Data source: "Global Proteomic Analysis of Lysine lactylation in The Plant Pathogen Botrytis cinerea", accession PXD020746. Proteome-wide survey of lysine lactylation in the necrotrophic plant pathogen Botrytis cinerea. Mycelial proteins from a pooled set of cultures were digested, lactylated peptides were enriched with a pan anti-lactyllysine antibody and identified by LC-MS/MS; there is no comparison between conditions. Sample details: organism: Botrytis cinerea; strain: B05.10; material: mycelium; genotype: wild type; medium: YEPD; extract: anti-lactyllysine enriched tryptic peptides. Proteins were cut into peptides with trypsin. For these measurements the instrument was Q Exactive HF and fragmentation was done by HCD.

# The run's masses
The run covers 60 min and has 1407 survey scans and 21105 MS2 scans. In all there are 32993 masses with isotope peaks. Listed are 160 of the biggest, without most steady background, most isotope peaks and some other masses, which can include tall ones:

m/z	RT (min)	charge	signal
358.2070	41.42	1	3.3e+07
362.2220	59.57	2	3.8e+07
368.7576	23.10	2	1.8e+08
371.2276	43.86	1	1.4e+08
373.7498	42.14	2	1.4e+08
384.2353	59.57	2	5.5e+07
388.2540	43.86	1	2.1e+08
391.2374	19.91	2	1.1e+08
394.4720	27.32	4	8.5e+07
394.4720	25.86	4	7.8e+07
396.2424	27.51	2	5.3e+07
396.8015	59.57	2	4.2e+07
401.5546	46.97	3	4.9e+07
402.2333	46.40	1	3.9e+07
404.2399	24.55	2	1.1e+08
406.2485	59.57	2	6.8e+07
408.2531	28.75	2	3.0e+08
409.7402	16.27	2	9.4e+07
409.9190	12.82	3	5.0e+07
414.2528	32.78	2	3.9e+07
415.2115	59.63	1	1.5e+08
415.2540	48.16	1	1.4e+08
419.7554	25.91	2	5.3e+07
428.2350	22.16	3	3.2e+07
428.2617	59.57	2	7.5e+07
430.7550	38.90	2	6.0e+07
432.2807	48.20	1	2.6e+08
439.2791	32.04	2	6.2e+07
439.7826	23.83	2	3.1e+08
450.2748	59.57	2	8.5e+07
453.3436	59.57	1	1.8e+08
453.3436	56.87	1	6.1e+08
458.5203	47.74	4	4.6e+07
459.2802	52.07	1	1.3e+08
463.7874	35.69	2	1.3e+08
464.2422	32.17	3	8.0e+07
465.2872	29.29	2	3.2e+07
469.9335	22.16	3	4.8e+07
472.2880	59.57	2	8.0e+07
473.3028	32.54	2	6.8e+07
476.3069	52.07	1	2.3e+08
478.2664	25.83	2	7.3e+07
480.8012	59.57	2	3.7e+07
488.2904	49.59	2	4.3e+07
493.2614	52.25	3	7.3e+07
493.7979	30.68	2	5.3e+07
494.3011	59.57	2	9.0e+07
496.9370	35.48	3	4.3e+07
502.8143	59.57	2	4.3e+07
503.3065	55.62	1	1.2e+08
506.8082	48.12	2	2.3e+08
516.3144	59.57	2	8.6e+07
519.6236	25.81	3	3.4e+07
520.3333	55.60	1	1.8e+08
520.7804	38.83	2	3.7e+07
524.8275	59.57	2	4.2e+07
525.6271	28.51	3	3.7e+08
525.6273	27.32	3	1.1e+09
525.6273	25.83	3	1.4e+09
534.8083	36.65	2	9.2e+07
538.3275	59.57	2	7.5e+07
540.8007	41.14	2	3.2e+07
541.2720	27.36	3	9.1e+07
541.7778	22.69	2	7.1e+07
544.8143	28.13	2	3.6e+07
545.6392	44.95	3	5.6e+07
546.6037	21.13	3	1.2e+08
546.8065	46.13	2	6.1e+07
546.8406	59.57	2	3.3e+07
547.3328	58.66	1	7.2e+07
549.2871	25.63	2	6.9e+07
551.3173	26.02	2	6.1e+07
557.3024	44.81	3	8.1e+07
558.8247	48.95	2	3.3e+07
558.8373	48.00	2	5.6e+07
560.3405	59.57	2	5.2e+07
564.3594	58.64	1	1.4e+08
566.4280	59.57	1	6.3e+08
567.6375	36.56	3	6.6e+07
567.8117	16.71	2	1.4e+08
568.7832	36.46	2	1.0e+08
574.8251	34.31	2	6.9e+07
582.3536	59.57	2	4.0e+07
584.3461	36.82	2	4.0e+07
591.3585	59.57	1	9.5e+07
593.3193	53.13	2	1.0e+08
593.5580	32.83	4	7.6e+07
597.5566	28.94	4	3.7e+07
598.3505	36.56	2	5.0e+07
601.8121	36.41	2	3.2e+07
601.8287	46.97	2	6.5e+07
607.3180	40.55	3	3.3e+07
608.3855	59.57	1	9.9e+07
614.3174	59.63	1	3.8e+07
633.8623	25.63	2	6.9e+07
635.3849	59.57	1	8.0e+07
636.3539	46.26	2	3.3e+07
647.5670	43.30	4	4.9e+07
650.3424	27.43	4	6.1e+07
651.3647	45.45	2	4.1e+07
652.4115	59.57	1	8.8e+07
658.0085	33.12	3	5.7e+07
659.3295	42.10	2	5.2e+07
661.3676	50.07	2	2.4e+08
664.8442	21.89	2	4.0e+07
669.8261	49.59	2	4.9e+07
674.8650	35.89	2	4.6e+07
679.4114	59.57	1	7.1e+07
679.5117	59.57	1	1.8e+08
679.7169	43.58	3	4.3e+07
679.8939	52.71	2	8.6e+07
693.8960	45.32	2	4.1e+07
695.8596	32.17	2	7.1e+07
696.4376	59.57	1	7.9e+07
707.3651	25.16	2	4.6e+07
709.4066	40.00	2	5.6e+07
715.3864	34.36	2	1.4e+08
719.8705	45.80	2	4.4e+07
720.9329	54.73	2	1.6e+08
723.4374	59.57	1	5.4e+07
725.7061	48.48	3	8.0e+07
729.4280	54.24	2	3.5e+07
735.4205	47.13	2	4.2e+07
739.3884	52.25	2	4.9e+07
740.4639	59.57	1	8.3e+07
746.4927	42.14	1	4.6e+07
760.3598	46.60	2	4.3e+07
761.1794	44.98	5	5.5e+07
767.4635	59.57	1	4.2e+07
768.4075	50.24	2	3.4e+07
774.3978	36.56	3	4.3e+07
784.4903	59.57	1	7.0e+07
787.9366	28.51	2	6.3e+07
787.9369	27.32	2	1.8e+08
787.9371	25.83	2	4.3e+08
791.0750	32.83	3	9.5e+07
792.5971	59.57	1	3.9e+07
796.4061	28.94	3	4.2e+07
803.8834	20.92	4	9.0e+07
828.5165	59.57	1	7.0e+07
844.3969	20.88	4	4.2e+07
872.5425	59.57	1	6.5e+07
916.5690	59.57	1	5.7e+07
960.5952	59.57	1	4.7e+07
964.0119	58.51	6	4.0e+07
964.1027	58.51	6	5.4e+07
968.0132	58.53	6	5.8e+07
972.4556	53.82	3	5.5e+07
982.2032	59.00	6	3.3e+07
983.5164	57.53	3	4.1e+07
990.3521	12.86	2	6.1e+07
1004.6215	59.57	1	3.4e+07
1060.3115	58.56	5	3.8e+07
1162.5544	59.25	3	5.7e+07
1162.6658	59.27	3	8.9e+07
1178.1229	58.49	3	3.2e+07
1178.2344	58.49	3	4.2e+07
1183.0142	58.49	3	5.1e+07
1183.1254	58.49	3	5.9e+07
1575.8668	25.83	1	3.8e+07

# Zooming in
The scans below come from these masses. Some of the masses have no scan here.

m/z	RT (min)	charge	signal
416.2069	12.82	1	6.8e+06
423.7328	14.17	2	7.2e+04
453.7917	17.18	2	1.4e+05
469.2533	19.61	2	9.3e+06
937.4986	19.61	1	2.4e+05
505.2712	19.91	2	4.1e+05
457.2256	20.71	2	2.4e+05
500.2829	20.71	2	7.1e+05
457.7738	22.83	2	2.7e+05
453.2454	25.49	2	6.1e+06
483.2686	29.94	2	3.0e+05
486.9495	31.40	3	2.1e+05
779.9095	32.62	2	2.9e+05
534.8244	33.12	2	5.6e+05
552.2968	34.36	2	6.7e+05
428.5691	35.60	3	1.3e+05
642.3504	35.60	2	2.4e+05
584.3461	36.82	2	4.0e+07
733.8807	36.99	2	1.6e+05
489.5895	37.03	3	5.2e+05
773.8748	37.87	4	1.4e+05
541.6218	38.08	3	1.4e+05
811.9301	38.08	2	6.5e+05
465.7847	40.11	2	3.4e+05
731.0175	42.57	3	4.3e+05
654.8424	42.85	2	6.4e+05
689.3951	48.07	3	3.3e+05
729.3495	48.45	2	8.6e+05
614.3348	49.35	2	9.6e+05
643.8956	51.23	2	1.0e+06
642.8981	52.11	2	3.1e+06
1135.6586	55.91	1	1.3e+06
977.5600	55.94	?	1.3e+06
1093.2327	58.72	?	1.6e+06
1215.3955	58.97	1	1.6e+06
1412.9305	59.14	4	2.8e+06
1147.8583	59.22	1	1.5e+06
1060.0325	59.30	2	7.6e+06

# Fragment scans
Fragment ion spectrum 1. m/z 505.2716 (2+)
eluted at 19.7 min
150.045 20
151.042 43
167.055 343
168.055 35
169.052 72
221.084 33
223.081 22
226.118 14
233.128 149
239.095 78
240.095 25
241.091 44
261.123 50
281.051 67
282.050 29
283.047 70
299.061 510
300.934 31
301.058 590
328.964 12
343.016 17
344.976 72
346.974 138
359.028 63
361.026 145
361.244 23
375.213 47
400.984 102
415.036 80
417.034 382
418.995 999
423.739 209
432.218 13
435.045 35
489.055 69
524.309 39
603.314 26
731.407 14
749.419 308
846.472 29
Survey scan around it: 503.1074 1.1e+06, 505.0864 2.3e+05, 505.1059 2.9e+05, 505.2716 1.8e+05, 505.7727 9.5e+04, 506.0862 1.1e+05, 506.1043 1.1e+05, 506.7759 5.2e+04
Fragment annotation: 749.419 y(5) | 423.739 y(6)^2 | 233.128 a(2) | 261.123 b(2) | 375.213 y(5)^2 | 524.309 y(3) | 846.472 y(6) | 361.244 y(2) | 432.218 b(6)^2
First choice: YPPQYK(hib)K, probability 85%; else YPPQYKK(hib), probability 5%

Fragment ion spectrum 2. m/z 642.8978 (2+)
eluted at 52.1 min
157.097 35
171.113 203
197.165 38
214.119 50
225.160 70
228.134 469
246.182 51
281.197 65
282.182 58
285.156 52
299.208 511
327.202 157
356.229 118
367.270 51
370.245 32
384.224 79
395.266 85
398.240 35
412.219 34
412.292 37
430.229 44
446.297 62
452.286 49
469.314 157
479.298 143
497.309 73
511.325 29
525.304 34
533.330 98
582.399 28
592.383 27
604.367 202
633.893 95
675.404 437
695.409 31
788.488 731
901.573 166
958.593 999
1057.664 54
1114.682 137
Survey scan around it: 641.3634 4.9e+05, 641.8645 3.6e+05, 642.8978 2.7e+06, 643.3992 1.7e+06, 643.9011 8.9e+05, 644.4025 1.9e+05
Fragment annotation: 958.593 y(10) | 788.488 y(8) | 299.208 a(4) | 228.134 b(3) | 675.404 y(7) | 171.113 b(2) | 604.367 y(6) | 901.573 y(9) | 327.202 b(4) | 469.314 a(6) | 479.298 b(6)-H2O | 1114.682 y(12) | 356.229 a(5) | 533.330 y(5) | 633.893 parent-H2O^2 | 384.224 b(5) | 497.309 b(6) | 446.297 y(4) | 1057.664 y(11) | 246.182 y(2) | 214.119 internal GVG | 157.097 internal GV | 592.383 b(7)-H2O
First choice: GLGVGIIAASSIVK, probability 99%

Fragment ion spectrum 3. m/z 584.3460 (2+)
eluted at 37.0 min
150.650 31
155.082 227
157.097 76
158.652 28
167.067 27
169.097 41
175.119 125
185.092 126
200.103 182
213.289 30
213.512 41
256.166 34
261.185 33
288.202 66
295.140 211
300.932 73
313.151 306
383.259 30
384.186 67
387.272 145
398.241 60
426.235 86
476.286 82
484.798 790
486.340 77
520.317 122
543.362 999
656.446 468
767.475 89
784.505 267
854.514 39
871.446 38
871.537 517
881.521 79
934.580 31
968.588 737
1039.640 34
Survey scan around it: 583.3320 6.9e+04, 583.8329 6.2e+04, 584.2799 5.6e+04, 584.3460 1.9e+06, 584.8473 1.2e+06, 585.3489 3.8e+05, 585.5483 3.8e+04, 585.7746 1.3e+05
Fragment annotation: 543.362 y(5) | 484.798 y(9)^2 | 968.588 y(9) | 871.537 y(8) | 656.446 y(6) | 313.151 internal PSQ | 784.505 y(7) | 295.140 internal PSQ-H2O | 200.103 b(3) | 387.272 y(3) | 185.092 internal PS | 175.119 y(1) | 520.317 y(10)^2 | 767.475 y(7)-NH3 | 426.235 internal PSQI | 476.286 y(9)-NH3^2 | 486.340 y(4) | 157.097 internal GV | 384.186 b(5) | 288.202 y(2) | 398.241 internal QIGV | 169.097 internal AP | 854.514 y(8)-NH3 | 256.166 internal GVV
First choice: GAAPSQIGVVLR, probability 99%

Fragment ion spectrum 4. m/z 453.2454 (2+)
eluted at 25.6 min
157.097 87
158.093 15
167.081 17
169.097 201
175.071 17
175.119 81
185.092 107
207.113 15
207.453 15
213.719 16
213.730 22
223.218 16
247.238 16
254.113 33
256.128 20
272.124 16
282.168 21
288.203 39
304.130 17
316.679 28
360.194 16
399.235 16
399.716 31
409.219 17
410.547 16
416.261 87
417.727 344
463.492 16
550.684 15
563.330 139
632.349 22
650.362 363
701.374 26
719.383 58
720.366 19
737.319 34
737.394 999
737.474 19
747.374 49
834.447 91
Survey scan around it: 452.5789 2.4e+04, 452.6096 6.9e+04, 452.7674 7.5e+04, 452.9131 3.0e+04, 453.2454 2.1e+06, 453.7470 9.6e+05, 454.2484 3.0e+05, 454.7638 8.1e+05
Fragment annotation: 737.394 y(6) | 650.362 y(5) | 417.727 y(7)^2 | 169.097 b(2) | 563.330 y(4) | 185.092 internal PS | 834.447 y(7) | 157.097 internal PS-CO | 416.261 y(3) | 175.119 y(1) | 719.383 y(6)-H2O | 288.203 y(2) | 254.113 internal PSS-H2O | 316.679 y(5)-H2O^2 | 632.349 y(5)-H2O | 282.168 y(4)^2 | 256.128 b(3) | 720.366 y(6)-NH3 | 167.081 internal PS-H2O | 175.071 internal SS | 360.194 y(6)-H2O^2 | 399.235 y(3)-NH3 | 272.124 internal PSS | 158.093 y(1)-NH3
First choice: APSSFQIR, probability 99%

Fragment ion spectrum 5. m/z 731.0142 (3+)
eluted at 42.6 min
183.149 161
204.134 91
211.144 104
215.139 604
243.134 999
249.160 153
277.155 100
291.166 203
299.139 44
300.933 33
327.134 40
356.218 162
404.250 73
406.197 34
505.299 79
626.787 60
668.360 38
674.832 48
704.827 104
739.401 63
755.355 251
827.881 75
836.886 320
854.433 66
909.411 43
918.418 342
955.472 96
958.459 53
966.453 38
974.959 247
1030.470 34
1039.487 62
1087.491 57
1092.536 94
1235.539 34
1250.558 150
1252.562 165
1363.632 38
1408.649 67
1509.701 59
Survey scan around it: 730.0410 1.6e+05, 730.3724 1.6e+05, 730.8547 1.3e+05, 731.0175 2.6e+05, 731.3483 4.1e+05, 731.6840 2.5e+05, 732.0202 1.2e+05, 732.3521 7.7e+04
Fragment annotation: 243.134 b(2) | 215.139 a(2) | 918.418 y(16)^2 | 836.886 y(15)^2 | 755.355 y(14)^2 | 974.959 y(17)^2 | 291.166 y(3) | 1252.562 y(11) | 356.218 b(3) | 249.160 internal IY-CO | 704.827 y(13)^2 | 277.155 internal IY | 955.472 y(9) | 1092.536 y(10) | 204.134 y(2) | 505.299 y(5) | 827.881 y(15)-H2O^2 | 404.250 y(4) | 1408.649 y(13) | 854.433 y(8) | 739.401 y(7) | 1039.487 y(18)^2 | 626.787 y(11)^2 | 1509.701 y(14) | 299.139 internal YY-CO | 909.411 y(16)-H2O^2 | 327.134 internal YY | 668.360 y(6) | 966.453 y(17)-NH3^2 | 1235.539 y(11)-NH3 | 406.197 internal EIY | 1030.470 y(18)-H2O^2
First choice: IEIYYTGVC(cam)HTDAYTLSGK, probability 99%

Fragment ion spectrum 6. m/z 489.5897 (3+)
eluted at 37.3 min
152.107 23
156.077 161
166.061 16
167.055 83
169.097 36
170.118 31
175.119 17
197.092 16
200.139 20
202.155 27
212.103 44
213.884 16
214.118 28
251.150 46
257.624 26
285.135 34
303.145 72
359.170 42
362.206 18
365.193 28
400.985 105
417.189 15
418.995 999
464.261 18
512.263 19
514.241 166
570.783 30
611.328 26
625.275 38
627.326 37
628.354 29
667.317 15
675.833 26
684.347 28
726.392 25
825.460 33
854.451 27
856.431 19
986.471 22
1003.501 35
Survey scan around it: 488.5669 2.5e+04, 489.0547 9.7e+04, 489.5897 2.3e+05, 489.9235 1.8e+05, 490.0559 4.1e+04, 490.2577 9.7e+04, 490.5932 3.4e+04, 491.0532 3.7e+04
Fragment annotation: 514.241 y(4) | 156.077 y(1) | 303.145 y(2) | 359.170 internal PNF | 625.275 y(5)-NH3 | 627.326 y(9)^2 | 1003.501 y(7) | 285.135 y(2)-H2O | 825.460 b(6) | 570.783 y(8)^2 | 365.193 internal NLH | 684.347 y(10)^2 | 214.118 b(2) | 611.328 b(5) | 257.624 y(4)^2 | 675.833 y(10)-NH3^2 | 986.471 y(7)-NH3 | 512.263 internal NLHF | 856.431 y(6) | 464.261 b(4) | 197.092 b(2)-NH3 | 417.189 y(3)
First choice: VNLHFK(hib)QPNFH, probability 90%

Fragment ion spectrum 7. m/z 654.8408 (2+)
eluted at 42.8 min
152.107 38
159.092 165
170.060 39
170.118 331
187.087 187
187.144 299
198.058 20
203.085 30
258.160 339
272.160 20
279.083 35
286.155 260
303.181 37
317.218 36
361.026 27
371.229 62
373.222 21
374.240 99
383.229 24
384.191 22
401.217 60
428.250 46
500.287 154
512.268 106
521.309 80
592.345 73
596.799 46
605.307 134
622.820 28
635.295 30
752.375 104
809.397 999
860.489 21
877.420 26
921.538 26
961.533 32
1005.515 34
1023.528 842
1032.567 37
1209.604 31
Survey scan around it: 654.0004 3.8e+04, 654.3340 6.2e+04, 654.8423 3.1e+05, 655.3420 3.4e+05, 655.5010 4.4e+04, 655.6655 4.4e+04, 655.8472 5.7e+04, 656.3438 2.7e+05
Fragment annotation: 809.397 y(8) | 1023.528 y(9) | 258.160 a(2) | 286.155 b(2) | 159.092 imm. W | 500.287 b(3) | 605.307 y(10)^2 | 512.268 y(9)^2 | 752.375 y(7) | 374.240 y(4) | 521.309 y(5) | 592.345 y(6) | 401.217 internal WK(hib) | 596.799 y(10)-NH3^2 | 317.218 y(3) | 1209.604 y(10) | 373.222 internal WK(hib)-CO | 272.160 internal K(hib)G
First choice: VWK(hib)GC(cam)AFGGIK, probability 90%

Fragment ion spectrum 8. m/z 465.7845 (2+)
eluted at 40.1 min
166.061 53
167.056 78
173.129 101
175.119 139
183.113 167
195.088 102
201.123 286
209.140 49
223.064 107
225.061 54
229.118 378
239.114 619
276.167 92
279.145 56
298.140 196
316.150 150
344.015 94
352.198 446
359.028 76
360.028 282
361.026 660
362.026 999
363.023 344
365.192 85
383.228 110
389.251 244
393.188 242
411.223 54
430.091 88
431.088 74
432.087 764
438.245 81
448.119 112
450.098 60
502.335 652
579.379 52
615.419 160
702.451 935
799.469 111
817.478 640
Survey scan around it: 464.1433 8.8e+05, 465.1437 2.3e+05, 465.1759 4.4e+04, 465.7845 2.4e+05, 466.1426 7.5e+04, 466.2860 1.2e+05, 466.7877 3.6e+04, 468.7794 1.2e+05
Fragment annotation: 702.451 y(6) | 502.335 y(4) | 817.478 y(7) | 229.118 b(2) | 201.123 a(2) | 389.251 y(3) | 298.140 b(3)-H2O | 615.419 y(5) | 316.150 b(3) | 175.119 y(1) | 799.469 y(7)-H2O | 276.167 y(2) | 411.223 b(4)-H2O
First choice: IDSILLTR, probability 99%

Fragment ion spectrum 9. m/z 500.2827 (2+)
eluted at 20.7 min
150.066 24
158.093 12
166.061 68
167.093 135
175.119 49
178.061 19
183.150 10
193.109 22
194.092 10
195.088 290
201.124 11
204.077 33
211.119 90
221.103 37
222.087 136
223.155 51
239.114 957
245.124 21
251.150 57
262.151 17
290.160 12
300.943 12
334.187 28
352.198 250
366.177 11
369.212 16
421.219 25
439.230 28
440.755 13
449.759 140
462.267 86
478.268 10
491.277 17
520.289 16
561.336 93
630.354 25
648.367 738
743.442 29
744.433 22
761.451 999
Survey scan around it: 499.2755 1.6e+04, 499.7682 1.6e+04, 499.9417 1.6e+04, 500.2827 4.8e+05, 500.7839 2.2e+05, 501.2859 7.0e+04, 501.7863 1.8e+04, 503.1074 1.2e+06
Fragment annotation: 761.451 y(7) | 239.114 b(2) | 648.367 y(6) | 352.198 b(3) | 449.759 y(8)^2 | 561.336 y(5) | 211.119 a(2) | 462.267 y(4) | 251.150 internal HI | 223.155 internal HI-CO | 175.119 y(1) | 221.103 b(2)-H2O | 743.442 y(7)-H2O | 334.187 b(3)-H2O | 439.230 b(4) | 421.219 b(4)-H2O | 630.354 y(6)-H2O | 245.124 y(2)-NH3 | 491.277 parent-H2O^2 | 262.151 y(2) | 520.289 b(5)-H2O | 440.755 y(8)-H2O^2 | 158.093 y(1)-NH3 | 201.124 internal IS
First choice: THISVSLSR, probability 99%

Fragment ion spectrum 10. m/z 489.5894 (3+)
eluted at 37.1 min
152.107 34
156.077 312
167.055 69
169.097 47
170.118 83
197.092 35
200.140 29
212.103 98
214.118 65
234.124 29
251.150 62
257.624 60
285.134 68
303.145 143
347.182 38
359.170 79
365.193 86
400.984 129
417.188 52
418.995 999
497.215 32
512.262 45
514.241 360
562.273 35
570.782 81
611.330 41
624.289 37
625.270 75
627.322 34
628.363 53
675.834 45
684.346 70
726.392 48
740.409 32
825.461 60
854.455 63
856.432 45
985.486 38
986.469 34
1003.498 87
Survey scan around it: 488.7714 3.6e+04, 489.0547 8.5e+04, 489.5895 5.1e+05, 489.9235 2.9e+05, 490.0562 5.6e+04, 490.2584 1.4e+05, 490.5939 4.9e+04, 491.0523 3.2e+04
Same precursor as scan 6 and at about the same time. Recurring here: scan 6's y(3), y(4), y(4)^2, y(6), y(7), y(8)^2, y(9)^2 and y(10)^2.
Fragment annotation: 514.241 y(4) | 156.077 y(1) | 303.145 y(2) | 212.103 internal PN | 1003.498 y(7) | 365.193 internal NLH | 570.782 y(8)^2 | 359.170 internal PNF | 625.270 y(5)-NH3 | 684.346 y(10)^2 | 285.134 y(2)-H2O | 214.118 b(2) | 251.150 internal LH | 257.624 y(4)^2 | 825.461 b(6) | 417.188 y(3) | 675.834 y(10)-NH3^2 | 512.262 internal NLHF | 856.432 y(6) | 611.330 b(5) | 562.273 y(8)-NH3^2 | 197.092 b(2)-NH3 | 986.469 y(7)-NH3 | 627.322 y(9)^2 | 497.215 y(4)-NH3
First choice: VNLHFK(hib)QPNFH, probability 90%

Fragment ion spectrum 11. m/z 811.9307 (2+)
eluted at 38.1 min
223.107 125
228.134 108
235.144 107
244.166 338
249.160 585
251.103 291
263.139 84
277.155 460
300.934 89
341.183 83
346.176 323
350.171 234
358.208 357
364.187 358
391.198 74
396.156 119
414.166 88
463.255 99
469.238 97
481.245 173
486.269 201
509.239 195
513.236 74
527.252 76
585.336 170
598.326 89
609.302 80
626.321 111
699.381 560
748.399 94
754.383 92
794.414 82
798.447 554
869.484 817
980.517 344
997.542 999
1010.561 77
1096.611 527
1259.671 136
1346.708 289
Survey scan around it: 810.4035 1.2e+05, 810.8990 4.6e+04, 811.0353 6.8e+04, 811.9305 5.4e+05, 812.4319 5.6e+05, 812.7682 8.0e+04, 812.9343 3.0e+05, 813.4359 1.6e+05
Fragment annotation: 997.542 y(9) | 869.484 y(8) | 249.160 a(2) | 699.381 y(6) | 798.447 y(7) | 1096.611 y(10) | 277.155 b(2) | 364.187 b(3) | 358.208 y(3) | 980.517 y(9)-NH3 | 244.166 y(2) | 346.176 b(3)-H2O | 251.103 internal YS | 1346.708 y(12) | 350.171 internal SYV | 486.269 y(4) | 509.239 b(4)-H2O | 585.336 y(5) | 1259.671 y(11) | 223.107 internal YS-CO | 396.156 internal YSY-H2O | 626.321 b(5) | 228.134 internal VQ | 235.144 internal YV-CO | 469.238 y(4)-NH3 | 754.383 b(6) | 598.326 a(5) | 414.166 internal YSY | 263.139 internal YV | 341.183 y(3)-NH3 | 527.252 b(4) | 391.198 internal YVQ | 513.236 internal YSYV
First choice: LYSYVQAVNVQNPK, probability 99%

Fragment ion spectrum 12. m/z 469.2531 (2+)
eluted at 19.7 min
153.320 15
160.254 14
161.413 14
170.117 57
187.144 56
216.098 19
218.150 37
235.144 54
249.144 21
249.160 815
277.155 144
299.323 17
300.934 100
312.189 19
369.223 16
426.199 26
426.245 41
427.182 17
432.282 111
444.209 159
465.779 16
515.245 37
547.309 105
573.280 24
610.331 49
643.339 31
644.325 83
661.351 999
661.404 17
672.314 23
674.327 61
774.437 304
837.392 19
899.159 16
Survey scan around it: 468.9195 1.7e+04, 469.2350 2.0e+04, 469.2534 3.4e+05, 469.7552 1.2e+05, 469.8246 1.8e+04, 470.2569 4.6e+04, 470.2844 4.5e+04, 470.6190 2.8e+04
Fragment annotation: 661.351 y(5) | 249.160 a(2) | 774.437 y(6) | 444.209 internal NDK(hib) | 277.155 b(2) | 432.282 y(3) | 547.309 y(4) | 644.325 y(5)-NH3 | 515.245 internal NDK(hib)A | 218.150 y(2) | 643.339 y(5)-H2O
First choice: YLNDK(hib)AK, probability 90%

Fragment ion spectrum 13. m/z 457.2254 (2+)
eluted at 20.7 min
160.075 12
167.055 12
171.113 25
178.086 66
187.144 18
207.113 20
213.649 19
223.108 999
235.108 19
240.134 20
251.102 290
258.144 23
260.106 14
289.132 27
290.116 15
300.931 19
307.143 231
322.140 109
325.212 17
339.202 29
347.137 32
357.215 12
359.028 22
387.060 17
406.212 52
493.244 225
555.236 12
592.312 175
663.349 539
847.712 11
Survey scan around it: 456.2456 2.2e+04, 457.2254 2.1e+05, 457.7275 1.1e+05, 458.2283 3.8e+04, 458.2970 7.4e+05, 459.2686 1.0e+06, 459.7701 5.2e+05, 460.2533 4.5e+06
Fragment annotation: 223.108 a(2) | 663.349 y(6) | 251.102 b(2) | 307.143 y(2) | 493.244 y(4) | 592.312 y(5) | 322.140 b(3) | 406.212 y(3) | 347.137 internal SVC(cam) | 289.132 y(2)-H2O | 171.113 internal AV | 258.144 internal AVS | 207.113 internal YA-CO | 240.134 internal AVS-H2O | 235.108 internal YA | 290.116 y(2)-NH3 | 260.106 internal VC(cam) | 357.215 internal AVSV
First choice: SYAVSVC(cam)K, probability 99%

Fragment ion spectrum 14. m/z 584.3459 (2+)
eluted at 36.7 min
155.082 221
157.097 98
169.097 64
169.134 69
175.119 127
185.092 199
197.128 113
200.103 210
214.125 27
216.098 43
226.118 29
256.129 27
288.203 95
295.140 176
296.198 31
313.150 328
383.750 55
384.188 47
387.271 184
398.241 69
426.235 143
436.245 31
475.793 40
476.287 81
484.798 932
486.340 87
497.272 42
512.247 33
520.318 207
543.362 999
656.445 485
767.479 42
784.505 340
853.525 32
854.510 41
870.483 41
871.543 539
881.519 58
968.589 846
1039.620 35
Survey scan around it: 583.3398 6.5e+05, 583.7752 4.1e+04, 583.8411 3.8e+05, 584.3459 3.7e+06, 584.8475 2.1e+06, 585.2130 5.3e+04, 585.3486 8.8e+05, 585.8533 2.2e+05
The same precursor as scan 3 and at about the same time. Shared peaks include that scan's y(4), y(5), y(6), y(7), y(8), y(9), y(9)^2 and y(10)^2.
Fragment annotation: 543.362 y(5) | 484.798 y(9)^2 | 968.589 y(9) | 871.543 y(8) | 656.445 y(6) | 784.505 y(7) | 313.150 internal PSQ | 200.103 b(3) | 520.318 y(10)^2 | 185.092 internal PS | 387.271 y(3) | 295.140 internal PSQ-H2O | 426.235 internal PSQI | 175.119 y(1) | 157.097 internal GV | 288.203 y(2) | 486.340 y(4) | 476.287 y(9)-NH3^2 | 398.241 internal QIGV | 169.097 internal AP | 384.188 b(5) | 216.098 internal SQ | 767.479 y(7)-NH3 | 854.510 y(8)-NH3 | 475.793 y(9)-H2O^2 | 1039.620 y(10) | 512.247 b(6) | 853.525 y(8)-H2O | 256.129 internal APS
First choice: GAAPSQIGVVLR, probability 99%

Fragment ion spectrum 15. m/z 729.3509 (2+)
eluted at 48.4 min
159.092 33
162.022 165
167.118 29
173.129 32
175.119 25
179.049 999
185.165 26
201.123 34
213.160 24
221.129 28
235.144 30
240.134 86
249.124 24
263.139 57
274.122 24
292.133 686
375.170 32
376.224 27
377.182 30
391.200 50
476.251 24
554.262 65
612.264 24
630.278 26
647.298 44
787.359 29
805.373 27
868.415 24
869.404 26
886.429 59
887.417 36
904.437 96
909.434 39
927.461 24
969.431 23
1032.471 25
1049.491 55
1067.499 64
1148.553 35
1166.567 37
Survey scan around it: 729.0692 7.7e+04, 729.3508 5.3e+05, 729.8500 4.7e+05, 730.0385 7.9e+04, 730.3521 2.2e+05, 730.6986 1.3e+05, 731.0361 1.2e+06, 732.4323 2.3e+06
Fragment annotation: 179.049 y(1) | 292.133 y(2) | 904.437 b(10) | 240.134 b(3)-H2O | 554.262 y(4) | 1067.499 b(11) | 886.429 b(10)-H2O | 263.139 internal VY | 1049.491 b(11)-H2O | 391.200 y(3) | 1166.567 b(12) | 887.417 b(10)-NH3 | 1148.553 b(12)-H2O | 201.123 internal TV | 173.129 internal TV-CO | 377.182 internal NVY | 235.144 internal VY-CO | 787.359 b(9)-H2O | 376.224 internal YVL | 805.373 b(9) | 185.165 internal VL-CO | 213.160 internal VL | 274.122 y(2)-H2O | 868.415 y(7) | 476.251 internal NVYV
First choice: GTVSSSATNVYVLC(cam), probability 90%

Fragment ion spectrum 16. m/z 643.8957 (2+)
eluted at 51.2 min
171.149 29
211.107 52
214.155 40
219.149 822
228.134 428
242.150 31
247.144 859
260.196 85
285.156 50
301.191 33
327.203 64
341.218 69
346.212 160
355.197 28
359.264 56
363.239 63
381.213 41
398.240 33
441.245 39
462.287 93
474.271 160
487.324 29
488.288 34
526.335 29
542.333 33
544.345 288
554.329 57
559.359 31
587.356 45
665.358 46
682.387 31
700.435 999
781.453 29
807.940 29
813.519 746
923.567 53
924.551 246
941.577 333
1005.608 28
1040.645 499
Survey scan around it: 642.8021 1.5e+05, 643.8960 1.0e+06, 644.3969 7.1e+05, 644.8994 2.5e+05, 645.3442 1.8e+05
Fragment annotation: 700.435 y(7) | 247.144 b(2) | 219.149 a(2) | 813.519 y(8) | 1040.645 y(10) | 228.134 internal VQ | 941.577 y(9) | 544.345 y(5) | 924.551 y(9)-NH3 | 346.212 b(3) | 474.271 b(4) | 260.196 y(2) | 341.218 internal VQI | 327.203 internal VVQ | 359.264 y(3) | 285.156 internal VGQ | 587.356 b(5) | 214.155 internal QI-CO | 398.240 internal VQIG | 559.359 a(5) | 242.150 internal QI | 487.324 y(4)
First choice: FVVQIGVGQVIK, probability 99%

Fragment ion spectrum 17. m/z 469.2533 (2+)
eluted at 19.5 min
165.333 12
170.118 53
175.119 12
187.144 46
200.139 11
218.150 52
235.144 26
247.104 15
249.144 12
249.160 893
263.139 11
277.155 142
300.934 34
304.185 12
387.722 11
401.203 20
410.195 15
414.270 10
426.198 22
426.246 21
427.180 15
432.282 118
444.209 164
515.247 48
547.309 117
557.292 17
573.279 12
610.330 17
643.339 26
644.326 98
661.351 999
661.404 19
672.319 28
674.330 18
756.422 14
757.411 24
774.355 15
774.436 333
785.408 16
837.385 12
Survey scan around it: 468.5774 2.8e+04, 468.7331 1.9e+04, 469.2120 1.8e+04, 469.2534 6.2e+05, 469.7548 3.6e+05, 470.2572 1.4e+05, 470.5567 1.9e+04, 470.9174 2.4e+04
Same precursor as scan 12 and at about the same time. The peaks in common include that scan's b(2), y(2), y(3), y(4), y(5) and y(6).
Fragment annotation: 661.351 y(5) | 249.160 a(2) | 774.436 y(6) | 444.209 internal NDK(hib) | 277.155 b(2) | 432.282 y(3) | 547.309 y(4) | 644.326 y(5)-NH3 | 218.150 y(2) | 515.247 internal NDK(hib)A | 643.339 y(5)-H2O | 757.411 y(6)-NH3 | 401.203 internal DK(hib)A | 557.292 internal LNDK(hib) | 756.422 y(6)-H2O | 200.139 y(2)-H2O | 387.722 y(6)^2 | 414.270 y(3)-H2O
First choice: YLNDK(hib)AK, probability 90%

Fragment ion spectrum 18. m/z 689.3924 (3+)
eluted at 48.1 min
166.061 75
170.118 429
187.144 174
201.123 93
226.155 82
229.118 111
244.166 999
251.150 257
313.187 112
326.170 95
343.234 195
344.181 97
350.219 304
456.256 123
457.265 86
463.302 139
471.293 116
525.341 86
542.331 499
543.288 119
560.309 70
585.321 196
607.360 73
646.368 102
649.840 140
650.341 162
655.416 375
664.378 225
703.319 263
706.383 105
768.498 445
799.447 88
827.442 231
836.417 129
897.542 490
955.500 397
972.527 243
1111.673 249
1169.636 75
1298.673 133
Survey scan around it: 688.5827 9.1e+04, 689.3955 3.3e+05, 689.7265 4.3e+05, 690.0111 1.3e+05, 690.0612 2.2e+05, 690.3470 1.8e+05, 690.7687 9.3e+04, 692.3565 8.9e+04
Fragment annotation: 244.166 y(2) | 542.331 y(5) | 897.542 y(8) | 768.498 y(7) | 955.500 b(9) | 655.416 y(6) | 350.219 b(3) | 251.150 b(2) | 1111.673 y(9) | 827.442 b(8) | 664.378 b(7) | 585.321 b(10)^2 | 343.234 y(3) | 650.341 b(11)^2+i | 649.840 b(11)^2 | 463.302 b(4) | 1298.673 b(11) | 471.293 y(4) | 313.187 internal LAQ | 706.383 b(12)^2 | 646.368 b(7)-H2O | 344.181 internal K(hib)E | 326.170 internal K(hib)E-H2O | 799.447 a(8) | 457.265 internal K(hib)EL | 226.155 y(2)-H2O | 1169.636 b(10) | 607.360 b(6)
First choice: IHVLGSGYQK(hib)ELLAQVPK, probability 90%

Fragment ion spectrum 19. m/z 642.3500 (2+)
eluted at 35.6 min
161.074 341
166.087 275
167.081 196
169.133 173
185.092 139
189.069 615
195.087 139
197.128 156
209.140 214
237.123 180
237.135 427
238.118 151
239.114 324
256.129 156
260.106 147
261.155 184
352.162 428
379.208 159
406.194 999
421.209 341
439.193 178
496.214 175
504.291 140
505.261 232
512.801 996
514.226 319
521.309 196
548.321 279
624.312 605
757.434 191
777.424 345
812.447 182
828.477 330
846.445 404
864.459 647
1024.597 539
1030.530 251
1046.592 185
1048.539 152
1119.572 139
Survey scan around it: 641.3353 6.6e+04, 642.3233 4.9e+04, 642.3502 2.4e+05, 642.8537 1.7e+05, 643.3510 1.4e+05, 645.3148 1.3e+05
Fragment annotation: 512.801 y(9)^2 | 189.069 b(2) | 1024.597 y(9) | 161.074 a(2) | 828.477 y(7) | 548.321 y(10)^2 | 521.309 y(4) | 757.434 y(6) | 261.155 y(2) | 260.106 b(3) | 504.291 internal PVAHV | 1119.572 b(11)-H2O
First choice: GMAPVAHVLFNK, probability 99%

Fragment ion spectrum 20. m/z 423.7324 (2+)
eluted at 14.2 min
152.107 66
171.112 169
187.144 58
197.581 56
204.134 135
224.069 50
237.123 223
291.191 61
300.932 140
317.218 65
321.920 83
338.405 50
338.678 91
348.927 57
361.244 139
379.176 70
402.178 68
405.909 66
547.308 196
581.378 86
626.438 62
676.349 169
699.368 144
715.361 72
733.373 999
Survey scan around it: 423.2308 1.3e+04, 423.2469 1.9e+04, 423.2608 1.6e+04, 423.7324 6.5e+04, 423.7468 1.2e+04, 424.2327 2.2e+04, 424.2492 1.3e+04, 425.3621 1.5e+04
Fragment annotation: 733.373 y(6) | 547.308 y(4) | 171.112 b(2) | 676.349 y(5) | 361.244 y(2) | 338.678 y(5)^2 | 715.361 y(6)-H2O
First choice: LGEGEK(hib)K, probability 75%; else LGEGEKK(hib), probability 15%

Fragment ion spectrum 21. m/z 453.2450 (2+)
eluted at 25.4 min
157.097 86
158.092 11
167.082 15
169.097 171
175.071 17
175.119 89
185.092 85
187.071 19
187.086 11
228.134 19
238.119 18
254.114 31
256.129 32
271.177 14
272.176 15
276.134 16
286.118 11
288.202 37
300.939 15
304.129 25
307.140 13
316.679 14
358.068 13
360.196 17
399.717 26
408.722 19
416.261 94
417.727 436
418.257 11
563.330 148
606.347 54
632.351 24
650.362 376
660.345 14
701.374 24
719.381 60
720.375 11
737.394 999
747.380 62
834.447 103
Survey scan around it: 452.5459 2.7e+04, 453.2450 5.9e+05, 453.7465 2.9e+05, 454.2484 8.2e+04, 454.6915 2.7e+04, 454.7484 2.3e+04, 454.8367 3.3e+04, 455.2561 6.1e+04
The same precursor as scan 4 and at about the same time. Recurring here: scan 4's y(1), y(2), y(3), y(4), y(5), y(6), y(7) and y(7)^2.
Fragment annotation: 737.394 y(6) | 417.727 y(7)^2 | 650.362 y(5) | 169.097 b(2) | 563.330 y(4) | 834.447 y(7) | 416.261 y(3) | 175.119 y(1) | 157.097 internal PS-CO | 185.092 internal PS | 719.381 y(6)-H2O | 288.202 y(2) | 256.129 b(3) | 632.351 y(5)-H2O | 408.722 y(7)-H2O^2 | 228.134 a(3) | 238.119 b(3)-H2O | 175.071 internal SS | 360.196 y(6)-H2O^2 | 276.134 internal FQ | 167.082 internal PS-H2O | 271.177 y(2)-NH3 | 316.679 y(5)-H2O^2 | 158.092 y(1)-NH3
First choice: APSSFQIR, probability 99%

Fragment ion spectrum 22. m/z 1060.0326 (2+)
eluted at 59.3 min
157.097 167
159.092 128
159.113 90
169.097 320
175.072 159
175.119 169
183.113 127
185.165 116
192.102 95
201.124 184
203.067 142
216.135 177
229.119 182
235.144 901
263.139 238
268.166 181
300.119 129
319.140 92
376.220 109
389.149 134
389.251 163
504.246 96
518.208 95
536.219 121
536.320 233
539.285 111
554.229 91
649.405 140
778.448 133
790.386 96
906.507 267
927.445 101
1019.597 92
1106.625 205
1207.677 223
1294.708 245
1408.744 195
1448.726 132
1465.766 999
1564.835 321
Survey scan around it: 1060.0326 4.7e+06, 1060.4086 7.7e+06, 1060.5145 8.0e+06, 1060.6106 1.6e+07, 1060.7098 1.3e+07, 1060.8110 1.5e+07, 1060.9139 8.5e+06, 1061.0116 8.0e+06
Fragment annotation: 1465.766 y(12) | 1564.835 y(13) | 906.507 y(6) | 1294.708 y(10) | 536.320 y(3) | 1207.677 y(9) | 1106.625 y(8) | 1408.744 y(11) | 201.124 internal SI | 175.119 y(1) | 157.097 internal VG | 389.251 y(2) | 175.072 internal SS | 649.405 y(4) | 389.149 b(4)-H2O | 778.448 y(5) | 183.113 internal SI-H2O | 536.219 b(5)-H2O | 1019.597 y(7) | 554.229 b(5)
First choice: MSSTFVGNSTSIQELFK(hib)R with an M+1 precursor, probability 90%

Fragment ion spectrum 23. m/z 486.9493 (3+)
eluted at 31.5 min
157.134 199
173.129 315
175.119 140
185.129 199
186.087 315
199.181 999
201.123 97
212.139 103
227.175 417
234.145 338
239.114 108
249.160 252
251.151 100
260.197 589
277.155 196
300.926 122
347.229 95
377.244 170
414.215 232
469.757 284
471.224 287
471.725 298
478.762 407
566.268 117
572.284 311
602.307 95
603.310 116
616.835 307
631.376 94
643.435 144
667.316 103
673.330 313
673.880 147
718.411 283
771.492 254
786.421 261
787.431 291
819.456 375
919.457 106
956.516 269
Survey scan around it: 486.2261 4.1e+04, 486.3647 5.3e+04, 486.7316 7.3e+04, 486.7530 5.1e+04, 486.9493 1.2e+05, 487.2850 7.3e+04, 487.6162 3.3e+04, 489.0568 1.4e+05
Fragment annotation: 199.181 a(2) | 227.175 b(2) | 478.762 b(9)^2 | 819.456 y(9) | 234.145 y(2) | 186.087 internal GAG | 616.835 y(12)^2 | 469.757 b(9)-H2O^2 | 718.411 y(8) | 956.516 b(9) | 414.215 internal YIH | 347.229 y(3) | 631.376 y(7)
First choice: IIYIHTSGAGVISK, probability 99%

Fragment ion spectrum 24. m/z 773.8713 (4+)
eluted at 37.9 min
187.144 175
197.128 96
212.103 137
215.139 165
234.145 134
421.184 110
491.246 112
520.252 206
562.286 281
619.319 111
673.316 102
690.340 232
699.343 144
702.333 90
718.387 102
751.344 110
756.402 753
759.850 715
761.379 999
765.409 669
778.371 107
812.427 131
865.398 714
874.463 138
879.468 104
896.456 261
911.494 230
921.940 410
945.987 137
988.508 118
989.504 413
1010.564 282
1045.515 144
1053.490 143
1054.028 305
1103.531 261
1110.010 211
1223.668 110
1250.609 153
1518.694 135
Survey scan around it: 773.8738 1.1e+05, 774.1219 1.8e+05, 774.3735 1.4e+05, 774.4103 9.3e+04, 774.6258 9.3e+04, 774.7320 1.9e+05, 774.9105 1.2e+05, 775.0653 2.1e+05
Fragment annotation: 761.379 y(7) | 759.850 b(14)^2 | 865.398 b(16)^2 | 921.940 b(17)^2 | 562.286 y(5) | 1103.531 y(10) | 690.340 y(6) | 1110.010 b(20)^2 | 187.144 internal TL-CO | 215.139 internal TL | 1250.609 y(11) | 874.463 y(8) | 212.103 internal PN | 1518.694 b(14) | 234.145 y(2) | 988.508 y(9) | 491.246 y(4) | 751.344 b(14)-NH3^2 | 879.468 b(8) | 673.316 y(6)-NH3 | 197.128 internal TL-H2O | 702.333 b(13)^2
First choice: ATLTHNQLHSGDQDPNLFDNIAQAQESK, probability 90%

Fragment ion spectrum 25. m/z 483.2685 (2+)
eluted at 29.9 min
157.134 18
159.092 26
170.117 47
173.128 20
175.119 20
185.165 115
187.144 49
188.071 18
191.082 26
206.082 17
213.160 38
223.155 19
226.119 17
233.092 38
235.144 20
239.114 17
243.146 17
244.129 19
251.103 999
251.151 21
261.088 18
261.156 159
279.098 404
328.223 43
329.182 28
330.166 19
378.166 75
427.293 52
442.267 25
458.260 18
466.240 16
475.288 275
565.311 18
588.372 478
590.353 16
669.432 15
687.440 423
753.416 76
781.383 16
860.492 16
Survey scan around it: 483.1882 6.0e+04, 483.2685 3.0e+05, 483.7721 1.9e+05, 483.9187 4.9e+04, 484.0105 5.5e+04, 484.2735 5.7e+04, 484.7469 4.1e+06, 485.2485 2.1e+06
Fragment annotation: 251.103 a(2) | 588.372 y(4) | 687.440 y(5) | 279.098 b(2) | 475.288 y(3) | 261.156 y(2) | 185.165 internal VL-CO | 378.166 b(3) | 427.293 internal VLK(hib) | 328.223 internal LK(hib) | 213.160 internal VL | 329.182 internal K(hib)N | 442.267 internal LK(hib)N | 244.129 y(2)-NH3 | 261.088 b(2)-H2O | 458.260 y(3)-NH3 | 243.146 y(2)-H2O | 590.353 internal YVLK(hib)
First choice: DYVLK(hib)NK, probability 90%

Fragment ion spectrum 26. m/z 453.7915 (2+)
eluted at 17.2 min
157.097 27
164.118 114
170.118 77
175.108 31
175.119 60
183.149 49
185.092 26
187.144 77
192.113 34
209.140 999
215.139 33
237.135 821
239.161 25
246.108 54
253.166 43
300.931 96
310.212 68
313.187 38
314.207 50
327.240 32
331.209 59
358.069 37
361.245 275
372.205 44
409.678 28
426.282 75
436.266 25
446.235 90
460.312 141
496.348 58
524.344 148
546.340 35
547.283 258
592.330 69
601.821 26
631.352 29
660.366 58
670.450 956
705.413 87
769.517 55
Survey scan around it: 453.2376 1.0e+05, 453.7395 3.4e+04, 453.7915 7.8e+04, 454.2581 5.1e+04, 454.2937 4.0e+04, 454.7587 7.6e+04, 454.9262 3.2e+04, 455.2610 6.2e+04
Fragment annotation: 209.140 a(2) | 670.450 y(5) | 237.135 b(2) | 361.245 y(2) | 524.344 internal PIVK(hib) | 460.312 y(3) | 310.212 internal VPI | 769.517 y(6) | 314.207 internal VK(hib) | 546.340 b(5)
First choice: HVPIVK(hib)K, probability 75%; else HVPIVKK(hib), probability 10%

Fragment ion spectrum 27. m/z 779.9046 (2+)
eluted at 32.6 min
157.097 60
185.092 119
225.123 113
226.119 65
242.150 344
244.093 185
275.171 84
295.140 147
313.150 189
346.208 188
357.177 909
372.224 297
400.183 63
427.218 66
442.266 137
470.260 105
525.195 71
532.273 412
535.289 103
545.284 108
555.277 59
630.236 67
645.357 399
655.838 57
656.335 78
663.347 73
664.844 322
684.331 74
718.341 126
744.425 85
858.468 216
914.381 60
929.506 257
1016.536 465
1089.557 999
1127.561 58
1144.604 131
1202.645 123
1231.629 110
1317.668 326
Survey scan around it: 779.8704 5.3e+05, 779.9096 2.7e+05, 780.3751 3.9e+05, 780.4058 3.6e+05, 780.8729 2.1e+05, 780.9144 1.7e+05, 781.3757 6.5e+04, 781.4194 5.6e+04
Fragment annotation: 1089.557 y(8) | 357.177 b(3) | 242.150 b(2) | 1317.668 y(10) | 372.224 y(3) | 244.093 internal QD | 442.266 a(4) | 718.341 internal PK(hib)DQY | 1202.645 y(9) | 225.123 b(2)-NH3 | 545.284 y(8)^2 | 470.260 b(4) | 535.289 y(4) | 275.171 y(2) | 663.347 y(5) | 427.218 internal PK(hib)D | 226.119 internal PQ | 555.277 internal PK(hib)DQ
First choice: IQDLPK(hib)DQYPQK, probability 90%

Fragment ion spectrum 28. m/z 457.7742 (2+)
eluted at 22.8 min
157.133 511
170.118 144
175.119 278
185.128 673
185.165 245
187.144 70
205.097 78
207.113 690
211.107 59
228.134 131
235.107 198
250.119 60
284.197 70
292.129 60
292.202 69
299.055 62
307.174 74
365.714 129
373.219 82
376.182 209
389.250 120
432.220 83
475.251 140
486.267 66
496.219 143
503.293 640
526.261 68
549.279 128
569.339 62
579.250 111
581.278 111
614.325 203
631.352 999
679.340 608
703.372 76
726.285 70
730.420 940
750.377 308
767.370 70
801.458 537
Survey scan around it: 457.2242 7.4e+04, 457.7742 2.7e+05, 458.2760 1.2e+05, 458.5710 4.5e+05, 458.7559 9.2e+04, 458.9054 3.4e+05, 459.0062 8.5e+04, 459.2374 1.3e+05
Fragment annotation: 631.352 y(5) | 730.420 y(6) | 185.128 b(2) | 503.293 y(4) | 801.458 y(7) | 157.133 a(2) | 175.119 y(1) | 614.325 y(5)-NH3 | 228.134 internal VQ | 365.714 y(6)^2 | 389.250 y(3) | 307.174 y(5)-H2O^2 | 284.197 b(3) | 486.267 y(4)-NH3
First choice: LAVQNTIR, probability 98%

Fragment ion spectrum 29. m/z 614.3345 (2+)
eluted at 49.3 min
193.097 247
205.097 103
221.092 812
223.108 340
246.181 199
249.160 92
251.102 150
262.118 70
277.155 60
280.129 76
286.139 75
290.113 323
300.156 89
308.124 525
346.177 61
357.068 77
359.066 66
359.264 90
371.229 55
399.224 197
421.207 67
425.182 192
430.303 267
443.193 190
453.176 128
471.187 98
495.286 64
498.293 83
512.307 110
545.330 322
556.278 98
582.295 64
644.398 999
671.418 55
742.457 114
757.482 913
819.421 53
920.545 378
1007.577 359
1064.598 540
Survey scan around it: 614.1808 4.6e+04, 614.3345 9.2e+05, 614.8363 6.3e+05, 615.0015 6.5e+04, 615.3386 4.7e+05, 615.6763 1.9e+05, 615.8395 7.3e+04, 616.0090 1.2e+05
Fragment annotation: 644.398 y(6) | 757.482 y(7) | 221.092 b(2) | 1064.598 y(10) | 308.124 b(3) | 920.545 y(8) | 1007.577 y(9) | 223.108 internal SY-CO | 290.113 b(3)-H2O | 545.330 y(5) | 430.303 y(4) | 193.097 a(2) | 246.181 y(2) | 399.224 internal IVDA | 443.193 a(4) | 251.102 internal SY | 453.176 b(4)-H2O | 471.187 b(4) | 249.160 internal YI-CO | 359.264 y(3) | 300.156 internal DAL | 280.129 a(3) | 286.139 internal VDA | 421.207 internal GSYI | 495.286 y(9)-H2O^2 | 277.155 internal YI
First choice: YGSYIVDALVK, probability 99%

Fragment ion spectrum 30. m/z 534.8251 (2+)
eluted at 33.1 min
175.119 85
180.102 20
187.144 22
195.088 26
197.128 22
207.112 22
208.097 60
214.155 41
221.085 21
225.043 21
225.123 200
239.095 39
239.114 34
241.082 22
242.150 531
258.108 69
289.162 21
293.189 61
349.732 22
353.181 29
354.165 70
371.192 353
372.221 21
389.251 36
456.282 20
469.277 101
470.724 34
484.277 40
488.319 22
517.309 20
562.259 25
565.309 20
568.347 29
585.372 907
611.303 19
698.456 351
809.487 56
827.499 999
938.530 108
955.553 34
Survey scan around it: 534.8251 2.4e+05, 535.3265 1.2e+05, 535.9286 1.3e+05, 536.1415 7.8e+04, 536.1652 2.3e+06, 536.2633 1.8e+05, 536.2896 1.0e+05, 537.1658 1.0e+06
Fragment annotation: 827.499 y(6) | 585.372 y(4) | 242.150 b(2) | 371.192 b(3) | 698.456 y(5) | 225.123 b(2)-NH3 | 938.530 y(7)-NH3 | 469.277 y(7)-H2O^2 | 175.119 y(1) | 354.165 b(3)-NH3 | 258.108 internal QE | 293.189 y(4)^2 | 809.487 y(6)-H2O | 214.155 a(2) | 484.277 b(4) | 389.251 y(2) | 955.553 y(7) | 353.181 b(3)-H2O | 568.347 y(4)-NH3 | 488.319 y(3) | 349.732 y(5)^2 | 197.128 internal PV | 372.221 y(2)-NH3 | 456.282 a(4)
First choice: LQELPVK(hib)R, probability 90%

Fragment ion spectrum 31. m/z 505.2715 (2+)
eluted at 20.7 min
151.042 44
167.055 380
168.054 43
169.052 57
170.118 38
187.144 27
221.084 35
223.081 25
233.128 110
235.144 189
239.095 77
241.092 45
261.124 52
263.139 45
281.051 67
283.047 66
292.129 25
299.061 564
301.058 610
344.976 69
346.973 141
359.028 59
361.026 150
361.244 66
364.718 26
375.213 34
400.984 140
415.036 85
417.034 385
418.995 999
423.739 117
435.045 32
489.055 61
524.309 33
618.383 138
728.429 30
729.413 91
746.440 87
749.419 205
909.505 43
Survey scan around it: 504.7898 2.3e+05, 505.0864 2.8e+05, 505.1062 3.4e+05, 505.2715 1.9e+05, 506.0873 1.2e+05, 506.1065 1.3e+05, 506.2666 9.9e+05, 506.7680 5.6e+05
Fragment annotation: 749.419 y(5) | 423.739 y(6)^2 | 233.128 a(2) | 361.244 y(2) | 261.124 b(2) | 375.213 y(5)^2 | 524.309 y(3)
First choice: YPPQYK(hib)K, probability 35%; else YPPQYKK(hib), probability 5%

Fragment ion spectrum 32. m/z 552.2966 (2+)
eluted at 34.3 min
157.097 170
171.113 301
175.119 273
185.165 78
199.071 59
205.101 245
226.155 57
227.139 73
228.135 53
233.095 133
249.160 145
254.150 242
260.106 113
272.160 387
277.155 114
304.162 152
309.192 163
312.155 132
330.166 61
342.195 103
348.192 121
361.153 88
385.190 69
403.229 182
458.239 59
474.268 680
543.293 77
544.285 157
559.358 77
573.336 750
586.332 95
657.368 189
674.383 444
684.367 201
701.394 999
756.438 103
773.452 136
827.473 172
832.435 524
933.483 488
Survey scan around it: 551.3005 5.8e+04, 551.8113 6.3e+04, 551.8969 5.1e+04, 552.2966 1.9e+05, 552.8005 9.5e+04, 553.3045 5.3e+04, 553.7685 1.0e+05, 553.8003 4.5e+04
Fragment annotation: 701.394 y(6) | 573.336 y(5) | 474.268 y(4) | 832.435 y(7) | 933.483 y(8) | 272.160 b(3) | 171.113 b(2) | 175.119 y(1) | 205.101 internal TM-CO | 254.150 b(3)-H2O | 684.367 y(6)-NH3 | 403.229 y(3) | 304.162 y(2) | 233.095 internal TM | 260.106 internal MQ | 342.195 y(6)-H2O^2 | 361.153 internal TMQ | 543.293 parent-H2O^2 | 385.190 b(4)-H2O | 458.239 y(8)-H2O^2 | 228.135 internal QV
First choice: GLTMQVAVER, probability 99%

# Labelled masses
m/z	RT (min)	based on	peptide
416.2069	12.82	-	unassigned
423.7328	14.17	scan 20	LGEGEK(hib)K (site uncertain)
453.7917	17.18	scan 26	HVPIVK(hib)K (site uncertain)
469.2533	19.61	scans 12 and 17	YLNDK(hib)AK
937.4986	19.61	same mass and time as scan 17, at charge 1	YLNDK(hib)AK
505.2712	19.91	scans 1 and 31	YPPQYK(hib)K (site uncertain)
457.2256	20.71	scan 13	SYAVSVC(cam)K
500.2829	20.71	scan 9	THISVSLSR
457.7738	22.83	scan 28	LAVQNTIR
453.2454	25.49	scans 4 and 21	APSSFQIR
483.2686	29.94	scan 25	DYVLK(hib)NK
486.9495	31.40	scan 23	IIYIHTSGAGVISK
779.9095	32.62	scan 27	IQDLPK(hib)DQYPQK
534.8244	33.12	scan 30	LQELPVK(hib)R
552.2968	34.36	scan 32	GLTMQVAVER
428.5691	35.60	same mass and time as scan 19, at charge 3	GMAPVAHVLFNK
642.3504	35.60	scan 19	GMAPVAHVLFNK
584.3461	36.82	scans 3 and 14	GAAPSQIGVVLR
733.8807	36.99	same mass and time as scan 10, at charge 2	VNLHFK(hib)QPNFH
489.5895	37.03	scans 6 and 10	VNLHFK(hib)QPNFH
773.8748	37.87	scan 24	ATLTHNQLHSGDQDPNLFDNIAQAQESK
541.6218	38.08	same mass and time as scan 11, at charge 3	LYSYVQAVNVQNPK
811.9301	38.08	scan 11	LYSYVQAVNVQNPK
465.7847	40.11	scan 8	IDSILLTR
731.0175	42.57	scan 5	IEIYYTGVC(cam)HTDAYTLSGK
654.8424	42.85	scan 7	VWK(hib)GC(cam)AFGGIK
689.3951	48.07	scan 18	IHVLGSGYQK(hib)ELLAQVPK
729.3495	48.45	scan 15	GTVSSSATNVYVLC(cam)
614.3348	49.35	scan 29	YGSYIVDALVK
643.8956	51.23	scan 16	FVVQIGVGQVIK
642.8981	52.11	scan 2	GLGVGIIAASSIVK
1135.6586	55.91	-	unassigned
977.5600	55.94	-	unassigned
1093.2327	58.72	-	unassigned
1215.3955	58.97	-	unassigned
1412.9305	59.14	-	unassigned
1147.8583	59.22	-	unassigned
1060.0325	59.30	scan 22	MSSTFVGNSTSIQELFK(hib)R with an M+1 precursor